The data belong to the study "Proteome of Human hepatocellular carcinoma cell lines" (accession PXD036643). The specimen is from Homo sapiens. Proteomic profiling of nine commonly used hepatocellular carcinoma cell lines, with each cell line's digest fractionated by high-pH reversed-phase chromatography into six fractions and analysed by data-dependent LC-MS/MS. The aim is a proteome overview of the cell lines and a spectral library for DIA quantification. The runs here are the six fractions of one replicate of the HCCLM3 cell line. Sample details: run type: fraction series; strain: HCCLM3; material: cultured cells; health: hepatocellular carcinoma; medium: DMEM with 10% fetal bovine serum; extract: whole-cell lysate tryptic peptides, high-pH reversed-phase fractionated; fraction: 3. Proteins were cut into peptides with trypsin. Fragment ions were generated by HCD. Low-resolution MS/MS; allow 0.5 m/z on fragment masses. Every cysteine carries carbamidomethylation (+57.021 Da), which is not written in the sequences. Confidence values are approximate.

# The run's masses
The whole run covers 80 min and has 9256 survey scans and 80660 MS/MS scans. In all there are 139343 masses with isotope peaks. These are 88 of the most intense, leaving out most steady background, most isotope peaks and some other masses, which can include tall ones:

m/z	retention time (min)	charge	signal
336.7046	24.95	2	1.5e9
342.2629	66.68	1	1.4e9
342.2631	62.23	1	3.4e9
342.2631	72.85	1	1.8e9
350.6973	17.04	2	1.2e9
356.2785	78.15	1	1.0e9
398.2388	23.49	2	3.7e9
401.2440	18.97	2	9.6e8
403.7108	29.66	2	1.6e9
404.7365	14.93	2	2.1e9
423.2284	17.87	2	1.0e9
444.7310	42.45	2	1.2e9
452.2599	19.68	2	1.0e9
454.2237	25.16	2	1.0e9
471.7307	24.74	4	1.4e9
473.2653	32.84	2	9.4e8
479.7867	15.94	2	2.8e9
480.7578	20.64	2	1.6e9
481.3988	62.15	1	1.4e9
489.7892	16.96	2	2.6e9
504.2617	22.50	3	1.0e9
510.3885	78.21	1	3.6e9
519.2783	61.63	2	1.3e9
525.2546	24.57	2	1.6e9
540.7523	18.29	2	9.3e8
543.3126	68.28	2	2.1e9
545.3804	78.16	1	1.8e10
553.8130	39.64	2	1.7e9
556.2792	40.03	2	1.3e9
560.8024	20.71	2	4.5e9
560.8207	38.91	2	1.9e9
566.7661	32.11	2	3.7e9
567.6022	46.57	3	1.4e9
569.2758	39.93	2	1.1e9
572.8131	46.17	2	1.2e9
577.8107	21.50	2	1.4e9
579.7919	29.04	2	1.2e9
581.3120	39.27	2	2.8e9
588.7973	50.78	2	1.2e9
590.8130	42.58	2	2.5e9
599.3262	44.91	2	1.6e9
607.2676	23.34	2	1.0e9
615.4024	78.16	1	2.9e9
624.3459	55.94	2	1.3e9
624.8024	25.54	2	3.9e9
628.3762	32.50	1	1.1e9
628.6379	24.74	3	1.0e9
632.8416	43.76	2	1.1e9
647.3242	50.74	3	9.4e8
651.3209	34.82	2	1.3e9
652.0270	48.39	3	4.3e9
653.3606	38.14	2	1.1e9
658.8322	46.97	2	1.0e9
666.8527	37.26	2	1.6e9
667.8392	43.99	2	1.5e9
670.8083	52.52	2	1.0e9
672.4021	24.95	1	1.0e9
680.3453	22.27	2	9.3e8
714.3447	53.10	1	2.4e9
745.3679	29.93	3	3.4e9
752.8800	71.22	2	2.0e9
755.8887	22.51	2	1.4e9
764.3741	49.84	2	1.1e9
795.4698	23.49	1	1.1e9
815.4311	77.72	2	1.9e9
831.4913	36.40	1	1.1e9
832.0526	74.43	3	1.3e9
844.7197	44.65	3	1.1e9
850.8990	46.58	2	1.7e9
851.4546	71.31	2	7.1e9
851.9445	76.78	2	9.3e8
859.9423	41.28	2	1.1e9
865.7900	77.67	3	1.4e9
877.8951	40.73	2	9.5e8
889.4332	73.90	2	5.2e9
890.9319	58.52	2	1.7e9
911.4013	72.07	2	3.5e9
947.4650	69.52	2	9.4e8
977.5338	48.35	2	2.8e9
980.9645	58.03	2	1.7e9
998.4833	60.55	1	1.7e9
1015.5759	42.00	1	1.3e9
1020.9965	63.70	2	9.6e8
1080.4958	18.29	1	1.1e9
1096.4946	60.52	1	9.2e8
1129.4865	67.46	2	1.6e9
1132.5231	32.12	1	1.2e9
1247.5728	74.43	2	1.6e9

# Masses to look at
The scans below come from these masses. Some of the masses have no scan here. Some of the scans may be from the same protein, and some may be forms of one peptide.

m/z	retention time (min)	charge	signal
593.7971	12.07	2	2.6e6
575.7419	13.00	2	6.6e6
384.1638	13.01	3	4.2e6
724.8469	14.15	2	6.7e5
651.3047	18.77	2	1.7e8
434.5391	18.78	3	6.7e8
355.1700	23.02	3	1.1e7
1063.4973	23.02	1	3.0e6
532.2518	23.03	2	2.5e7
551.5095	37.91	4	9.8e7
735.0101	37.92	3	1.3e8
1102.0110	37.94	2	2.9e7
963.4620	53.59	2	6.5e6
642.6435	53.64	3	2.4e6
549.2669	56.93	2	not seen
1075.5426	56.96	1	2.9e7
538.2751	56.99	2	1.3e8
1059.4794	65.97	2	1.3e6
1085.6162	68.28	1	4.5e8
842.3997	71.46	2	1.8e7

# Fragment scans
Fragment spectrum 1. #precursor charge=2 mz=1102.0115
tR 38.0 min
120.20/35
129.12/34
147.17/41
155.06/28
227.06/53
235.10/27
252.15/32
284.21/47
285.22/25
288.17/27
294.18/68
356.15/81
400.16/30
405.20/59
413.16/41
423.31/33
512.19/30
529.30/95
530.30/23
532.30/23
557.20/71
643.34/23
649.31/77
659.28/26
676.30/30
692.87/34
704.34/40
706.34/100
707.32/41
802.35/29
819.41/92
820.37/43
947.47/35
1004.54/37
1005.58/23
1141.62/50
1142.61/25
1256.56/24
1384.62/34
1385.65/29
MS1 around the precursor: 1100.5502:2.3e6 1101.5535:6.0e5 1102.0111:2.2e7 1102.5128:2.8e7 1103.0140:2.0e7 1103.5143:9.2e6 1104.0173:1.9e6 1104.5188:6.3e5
Shortlist:
1. ASFNHFDKDHGGALGPEEFK	99%
Protein: Alpha-actinin-4 (ACTN4, O43707)
Ions assigned: 147.17 y_1+, 294.18 y_2+, 423.31 y_3+, 649.31 y_5+, 706.34 y_6+, 819.41 y_7+, 1004.54 y_10+, 1141.62 y_11+, 557.20 b_5+, 704.34 b_6+, 129.12 y_1-H2O+, 405.20 y_3-H2O+, 288.17 b_3-H2O+, 802.35 b_7-NH3+, 529.30 a_5+, 676.30 a_6+, 692.87 y_13++ or b_13++, 947.47 y_9+ or b_8+, 1256.56 y_12+ or b_11+, 1384.62 y_13+ or b_13+, 120.20 imm F, 707.32 y_6+ isotope, 820.37 y_7+ isotope, 1005.58 y_10+ isotope, 1142.61 y_11+ isotope

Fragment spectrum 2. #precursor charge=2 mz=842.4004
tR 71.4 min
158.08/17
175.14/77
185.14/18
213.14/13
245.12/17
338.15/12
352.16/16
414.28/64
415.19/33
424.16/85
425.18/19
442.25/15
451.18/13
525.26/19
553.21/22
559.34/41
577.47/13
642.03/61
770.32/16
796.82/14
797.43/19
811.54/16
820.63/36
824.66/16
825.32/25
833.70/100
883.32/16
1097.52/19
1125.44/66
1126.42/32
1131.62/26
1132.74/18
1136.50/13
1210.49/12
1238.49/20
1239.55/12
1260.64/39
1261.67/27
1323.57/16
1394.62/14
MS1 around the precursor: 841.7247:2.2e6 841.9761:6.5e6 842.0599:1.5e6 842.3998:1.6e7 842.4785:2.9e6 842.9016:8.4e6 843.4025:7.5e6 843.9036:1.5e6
Shortlist:
1. GAGTDEGCLIEILASR with a sodium ion in place of a proton (+21.982 Da) (unlocalised)	40%
2. anything else	60%
Protein: Annexin A4 (ANXA4, P09525), if the peptide is right
Ions assigned: 175.14 y_1+, 559.34 y_5+, 1131.62 y_10+, 1260.64 y_11+, 424.16 b_5+, 553.21 b_6+, 770.32 b_8+, 883.32 b_9+, 1125.44 b_11+, 1238.49 b_12+, 245.12 y_2-NH3+, 525.26 a_6+, 1394.62 a_14+, 158.08 a_3+ or y_1-NH3+, 833.70 p-H2O++, 425.18 b_5+ isotope, 1126.42 b_11+ isotope, 1132.74 y_10+ isotope, 1239.55 b_12+ isotope, 1261.67 y_11+ isotope

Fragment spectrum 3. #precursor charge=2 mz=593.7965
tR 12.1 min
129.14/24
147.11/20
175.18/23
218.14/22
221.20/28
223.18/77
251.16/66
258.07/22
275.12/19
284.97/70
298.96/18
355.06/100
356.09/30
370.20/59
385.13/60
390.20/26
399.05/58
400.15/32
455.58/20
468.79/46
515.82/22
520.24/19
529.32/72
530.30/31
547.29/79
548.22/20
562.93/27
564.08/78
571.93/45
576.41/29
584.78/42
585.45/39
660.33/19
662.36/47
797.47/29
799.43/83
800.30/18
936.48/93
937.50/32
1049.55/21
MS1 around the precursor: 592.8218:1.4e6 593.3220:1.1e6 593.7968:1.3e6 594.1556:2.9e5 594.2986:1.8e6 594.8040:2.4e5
Shortlist:
1. HLHHDAGIMR	99%
Protein: Golgin subfamily B member 1 (GOLGB1, Q14789)
Ions assigned: 175.18 y_1+, 547.29 y_5+, 662.36 y_6+, 799.43 y_7+, 936.48 y_8+, 468.79 y_8++, 1049.55 y_9+, 251.16 b_2+, 370.20 b_3-H2O+, 223.18 a_2+, 584.78 p-H2O++, 548.22 y_5+ isotope, 800.30 y_7+ isotope, 937.50 y_8+ isotope

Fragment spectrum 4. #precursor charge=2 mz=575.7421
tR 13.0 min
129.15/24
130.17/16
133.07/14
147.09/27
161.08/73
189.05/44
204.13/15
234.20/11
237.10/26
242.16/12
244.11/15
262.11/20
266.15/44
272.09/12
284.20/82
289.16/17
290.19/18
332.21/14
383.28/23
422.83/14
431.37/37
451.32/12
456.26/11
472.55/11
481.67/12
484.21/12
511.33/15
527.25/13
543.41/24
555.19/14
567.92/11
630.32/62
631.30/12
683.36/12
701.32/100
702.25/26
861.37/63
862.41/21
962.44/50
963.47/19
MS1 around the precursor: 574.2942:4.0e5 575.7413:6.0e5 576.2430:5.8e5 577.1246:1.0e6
Shortlist:
1. GMTCASCVHK	99%
Protein: Copper-transporting ATPase 1 (ATP7A, Q04656)
Ions assigned: 147.09 y_1+, 284.20 y_2+, 383.28 y_3+, 543.41 y_4+, 630.32 y_5+, 701.32 y_6+, 861.37 y_7+, 431.37 y_7++, 962.44 y_8+, 481.67 y_8++, 189.05 b_2+, 290.19 b_3+, 129.15 y_1-H2O+, 266.15 y_2-H2O+, 683.36 y_6-H2O+, 272.09 b_3-H2O+, 161.08 a_2+, 262.11 a_3+, 631.30 y_5+ isotope, 702.25 y_6+ isotope, 862.41 y_7+ isotope, 963.47 y_8+ isotope

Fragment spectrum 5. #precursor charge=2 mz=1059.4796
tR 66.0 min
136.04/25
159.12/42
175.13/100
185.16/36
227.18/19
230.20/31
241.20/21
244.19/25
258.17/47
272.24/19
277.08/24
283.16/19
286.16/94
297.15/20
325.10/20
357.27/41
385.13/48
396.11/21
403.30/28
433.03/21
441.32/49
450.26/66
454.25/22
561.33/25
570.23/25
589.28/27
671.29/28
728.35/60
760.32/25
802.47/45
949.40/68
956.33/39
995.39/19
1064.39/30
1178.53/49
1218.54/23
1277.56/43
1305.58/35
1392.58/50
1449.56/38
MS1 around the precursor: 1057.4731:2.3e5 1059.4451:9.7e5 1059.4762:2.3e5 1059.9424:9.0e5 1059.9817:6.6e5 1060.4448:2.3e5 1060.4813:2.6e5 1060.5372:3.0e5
Shortlist:
1. N(+0.98)GLVINNDVNDFMTEHER	90%
Protein: Copper-transporting ATPase 1 (ATP7A, Q04656)
Ions assigned: 175.13 y_1+, 441.32 y_3+, 570.23 y_4+, 671.29 y_5+, 802.47 y_6+, 949.40 y_7+, 1064.39 y_8+, 1178.53 y_9+, 1277.56 y_10+, 1392.58 y_11+, 286.16 b_3+, 385.13 b_4+, 258.17 a_3+

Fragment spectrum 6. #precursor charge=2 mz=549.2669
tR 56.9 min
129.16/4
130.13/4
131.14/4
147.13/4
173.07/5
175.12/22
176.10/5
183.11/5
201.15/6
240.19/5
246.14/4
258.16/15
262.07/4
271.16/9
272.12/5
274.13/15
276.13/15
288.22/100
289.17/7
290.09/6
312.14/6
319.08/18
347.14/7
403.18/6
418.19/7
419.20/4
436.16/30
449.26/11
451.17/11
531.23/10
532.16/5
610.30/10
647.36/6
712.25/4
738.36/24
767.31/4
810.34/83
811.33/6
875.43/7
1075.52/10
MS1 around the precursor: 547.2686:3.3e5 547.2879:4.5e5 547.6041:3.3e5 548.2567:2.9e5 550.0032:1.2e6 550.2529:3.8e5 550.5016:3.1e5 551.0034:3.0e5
Shortlist:
1. AEIDMLDIR with a sodium ion in place of a proton (+21.982 Da) (unlocalised)	90%
Protein: Annexin A4 (ANXA4, P09525)
Ions assigned: 175.12 y_1+, 288.22 y_2+, 403.18 y_3+, 647.36 y_5+, 449.26 y_7++, 201.15 b_2+, 451.17 b_4+, 810.34 b_7+, 271.16 y_2-NH3+, 767.31 y_6-NH3+, 183.11 b_2-H2O+, 173.07 a_2+, 811.33 b_7+ isotope

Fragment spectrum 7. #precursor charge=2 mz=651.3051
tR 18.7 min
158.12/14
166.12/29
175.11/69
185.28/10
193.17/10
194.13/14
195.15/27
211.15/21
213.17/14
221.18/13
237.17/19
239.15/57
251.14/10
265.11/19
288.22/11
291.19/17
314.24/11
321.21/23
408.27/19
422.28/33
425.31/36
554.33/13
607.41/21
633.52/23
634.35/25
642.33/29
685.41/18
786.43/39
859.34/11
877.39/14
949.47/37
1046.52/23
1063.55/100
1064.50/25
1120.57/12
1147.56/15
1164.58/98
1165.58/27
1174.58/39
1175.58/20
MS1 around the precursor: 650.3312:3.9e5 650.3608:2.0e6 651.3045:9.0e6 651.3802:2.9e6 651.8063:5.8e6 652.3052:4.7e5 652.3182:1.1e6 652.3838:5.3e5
Shortlist:
1. HTNYTMEHIR	99%
Protein: Alpha-actinin-4 (ACTN4, O43707) (or a close relative)
Ions assigned: 175.11 y_1+, 288.22 y_2+, 425.31 y_3+, 554.33 y_4+, 685.41 y_5+, 786.43 y_6+, 949.47 y_7+, 1063.55 y_8+, 1164.58 y_9+, 239.15 b_2+, 877.39 b_7+, 158.12 y_1-NH3+, 408.27 y_3-NH3+, 1046.52 y_8-NH3+, 1147.56 y_9-NH3+, 221.18 b_2-H2O+, 859.34 b_7-H2O+, 211.15 a_2+, 642.33 p-H2O++, 1064.50 y_8+ isotope, 1165.58 y_9+ isotope

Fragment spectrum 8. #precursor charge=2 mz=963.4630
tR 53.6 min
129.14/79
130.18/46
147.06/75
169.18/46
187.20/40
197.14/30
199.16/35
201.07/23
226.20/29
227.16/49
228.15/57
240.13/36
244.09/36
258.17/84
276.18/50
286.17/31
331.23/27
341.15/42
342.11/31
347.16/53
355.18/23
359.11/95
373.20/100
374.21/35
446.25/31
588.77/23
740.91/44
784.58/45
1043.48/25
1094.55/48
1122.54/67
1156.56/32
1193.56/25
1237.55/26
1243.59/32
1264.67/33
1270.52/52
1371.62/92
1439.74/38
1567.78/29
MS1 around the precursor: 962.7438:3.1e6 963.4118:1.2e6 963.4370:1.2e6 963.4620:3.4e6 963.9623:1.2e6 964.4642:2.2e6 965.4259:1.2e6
Shortlist:
1. KDDPVTNLNNAFEVAEK + a sodium ion in place of a proton (+21.982 Da) (site open)	90%
Protein: Alpha-actinin-4 (ACTN4, O43707)
Ions assigned: 147.06 y_1+, 276.18 y_2+, 347.16 y_3+, 446.25 y_4+, 1043.48 y_9+, 1156.56 y_10+, 1270.52 y_11+, 1371.62 y_12+, 1567.78 y_14+, 784.58 y_14++, 244.09 b_2+, 359.11 b_3+, 740.91 b_13++, 129.14 y_1-H2O+, 226.20 b_2-H2O+, 227.16 b_2-NH3+, 341.15 b_3-H2O+, 331.23 a_3+

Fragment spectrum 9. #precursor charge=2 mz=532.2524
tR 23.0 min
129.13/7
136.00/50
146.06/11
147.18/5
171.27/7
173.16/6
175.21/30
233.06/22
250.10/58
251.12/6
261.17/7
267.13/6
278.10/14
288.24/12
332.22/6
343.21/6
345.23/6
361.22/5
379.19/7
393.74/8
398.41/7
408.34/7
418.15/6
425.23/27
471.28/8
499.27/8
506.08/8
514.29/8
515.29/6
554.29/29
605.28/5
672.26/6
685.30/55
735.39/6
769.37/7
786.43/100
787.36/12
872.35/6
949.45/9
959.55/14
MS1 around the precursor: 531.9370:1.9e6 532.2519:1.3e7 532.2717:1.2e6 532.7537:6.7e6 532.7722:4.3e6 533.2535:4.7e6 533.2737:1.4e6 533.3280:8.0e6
Relative to scan 7, this peptide measures about 238.11 Da lighter. Shared peaks include scan 7's y_1+, y_2+, y_3+, y_4+, y_5+, y_6+ and y_7+.
Shortlist:
1. NYTMEHIR	99%
Protein: Alpha-actinin-4 (ACTN4, O43707) (or a close relative)
Ions assigned: 175.21 y_1+, 288.24 y_2+, 425.23 y_3+, 554.29 y_4+, 685.30 y_5+, 343.21 y_5++, 786.43 y_6+, 393.74 y_6++, 949.45 y_7+, 278.10 b_2+, 379.19 b_3+, 769.37 y_6-NH3+, 261.17 b_2-NH3+, 361.22 b_3-H2O+, 872.35 b_7-NH3+, 250.10 a_2+, 136.00 imm Y, 787.36 y_6+ isotope

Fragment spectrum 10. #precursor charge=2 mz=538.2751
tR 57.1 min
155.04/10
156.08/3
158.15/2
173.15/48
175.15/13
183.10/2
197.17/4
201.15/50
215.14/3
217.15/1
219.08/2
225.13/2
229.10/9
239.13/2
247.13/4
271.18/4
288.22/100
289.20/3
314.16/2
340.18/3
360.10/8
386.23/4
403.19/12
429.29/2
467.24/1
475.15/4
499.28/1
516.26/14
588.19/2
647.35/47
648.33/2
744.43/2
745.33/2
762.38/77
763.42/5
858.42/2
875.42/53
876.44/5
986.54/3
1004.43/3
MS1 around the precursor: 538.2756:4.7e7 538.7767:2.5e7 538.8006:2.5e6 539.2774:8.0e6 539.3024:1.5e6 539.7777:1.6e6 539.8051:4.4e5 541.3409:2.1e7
Against scan 6, the neutral mass is about 21.98 Da lighter. Recurring here: scan 6's b_2+, y_1+, y_2+, y_3+ and y_5+. Shifted by that mass: scan 6's b_4+ to 429.29.
Shortlist:
1. AEIDMLDIR	99%
Protein: Annexin A4 (ANXA4, P09525)
Ions assigned: 175.15 y_1+, 288.22 y_2+, 403.19 y_3+, 516.26 y_4+, 647.35 y_5+, 762.38 y_6+, 875.42 y_7+, 1004.43 y_8+, 201.15 b_2+, 314.16 b_3+, 429.29 b_4+, 271.18 y_2-NH3+, 386.23 y_3-NH3+, 499.28 y_4-NH3+, 745.33 y_6-NH3+, 858.42 y_7-NH3+, 986.54 y_8-H2O+, 183.10 b_2-H2O+, 173.15 a_2+, 648.33 y_5+ isotope, 763.42 y_6+ isotope, 876.44 y_7+ isotope

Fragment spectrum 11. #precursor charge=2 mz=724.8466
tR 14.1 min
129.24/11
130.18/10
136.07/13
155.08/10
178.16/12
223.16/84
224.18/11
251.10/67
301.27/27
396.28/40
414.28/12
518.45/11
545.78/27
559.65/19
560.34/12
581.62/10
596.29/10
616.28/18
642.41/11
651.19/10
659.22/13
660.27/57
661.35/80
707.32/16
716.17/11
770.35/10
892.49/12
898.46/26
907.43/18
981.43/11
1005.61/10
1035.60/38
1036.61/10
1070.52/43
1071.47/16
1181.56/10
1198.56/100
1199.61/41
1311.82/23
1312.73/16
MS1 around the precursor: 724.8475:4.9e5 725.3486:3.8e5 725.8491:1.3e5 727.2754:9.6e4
Shortlist:
1. HLYHSSQNELAK plus a sodium ion in place of a proton (+21.982 Da), site not determined	90%
Protein: Golgin subfamily B member 1 (GOLGB1, Q14789)
Ions assigned: 596.29 y_5+, 898.46 y_8+, 1035.60 y_9+, 518.45 y_9++, 1198.56 y_10+, 1311.82 y_11+, 251.10 b_2+, 414.28 b_3+, 616.28 b_10++, 129.24 y_1-H2O+, 1181.56 y_10-NH3+, 396.28 b_3-H2O+, 223.16 a_2+, 707.32 b_6-H2O+ or y_6-NH3+, 716.17 p-H2O++, 136.07 imm Y, 1036.61 y_9+ isotope, 1199.61 y_10+ isotope, 1312.73 y_11+ isotope

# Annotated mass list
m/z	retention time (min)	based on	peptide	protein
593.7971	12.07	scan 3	HLHHDAGIMR	GOLGB1
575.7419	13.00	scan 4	GMTCASCVHK	ATP7A
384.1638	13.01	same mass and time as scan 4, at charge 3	GMTCASCVHK	ATP7A
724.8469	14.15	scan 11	HLYHSSQNELAK + a sodium ion in place of a proton (+21.982 Da) (site open)	GOLGB1
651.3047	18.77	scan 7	HTNYTMEHIR	ACTN4 (or a close relative)
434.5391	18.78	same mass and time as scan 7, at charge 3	HTNYTMEHIR	ACTN4 (or a close relative)
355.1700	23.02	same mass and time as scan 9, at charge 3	NYTMEHIR	ACTN4 (or a close relative)
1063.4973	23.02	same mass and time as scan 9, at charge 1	NYTMEHIR	ACTN4 (or a close relative)
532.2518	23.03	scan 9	NYTMEHIR	ACTN4 (or a close relative)
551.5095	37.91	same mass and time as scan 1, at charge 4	ASFNHFDKDHGGALGPEEFK	ACTN4
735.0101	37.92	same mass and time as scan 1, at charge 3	ASFNHFDKDHGGALGPEEFK	ACTN4
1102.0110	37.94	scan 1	ASFNHFDKDHGGALGPEEFK	ACTN4
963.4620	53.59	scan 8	KDDPVTNLNNAFEVAEK + a sodium ion in place of a proton (+21.982 Da) (site open)	ACTN4
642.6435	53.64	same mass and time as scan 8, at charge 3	KDDPVTNLNNAFEVAEK + a sodium ion in place of a proton (+21.982 Da) (site open)	ACTN4
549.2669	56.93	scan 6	AEIDMLDIR with a sodium ion in place of a proton (+21.982 Da) (unlocalised)	ANXA4
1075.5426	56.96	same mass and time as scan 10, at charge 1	AEIDMLDIR	ANXA4
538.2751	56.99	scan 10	AEIDMLDIR	ANXA4
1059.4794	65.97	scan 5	N(+0.98)GLVINNDVNDFMTEHER	ATP7A
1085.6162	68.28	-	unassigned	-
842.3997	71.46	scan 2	GAGTDEGCLIEILASR plus a sodium ion in place of a proton (+21.982 Da), site not determined (only a guess)	ANXA4, if the peptide is right

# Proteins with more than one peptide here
- Scans 1, 7, 8 and 9: 4 peptides of Alpha-actinin-4 (ACTN4, O43707). These scans cover residues 217-233, 724-733 and 772-791 of its 911 residues. 2 of the peptides could also come from a close relative.
- Scans 3 and 11: 2 peptides of Golgin subfamily B member 1 (GOLGB1, Q14789). These scans cover residues 2298-2309 and 2686-2695 of its 3259 residues.
- Scans 4 and 5: 2 peptides of Copper-transporting ATPase 1 (ATP7A, Q04656). These scans cover residues 572-581 and 1191-1208 of its 1500 residues.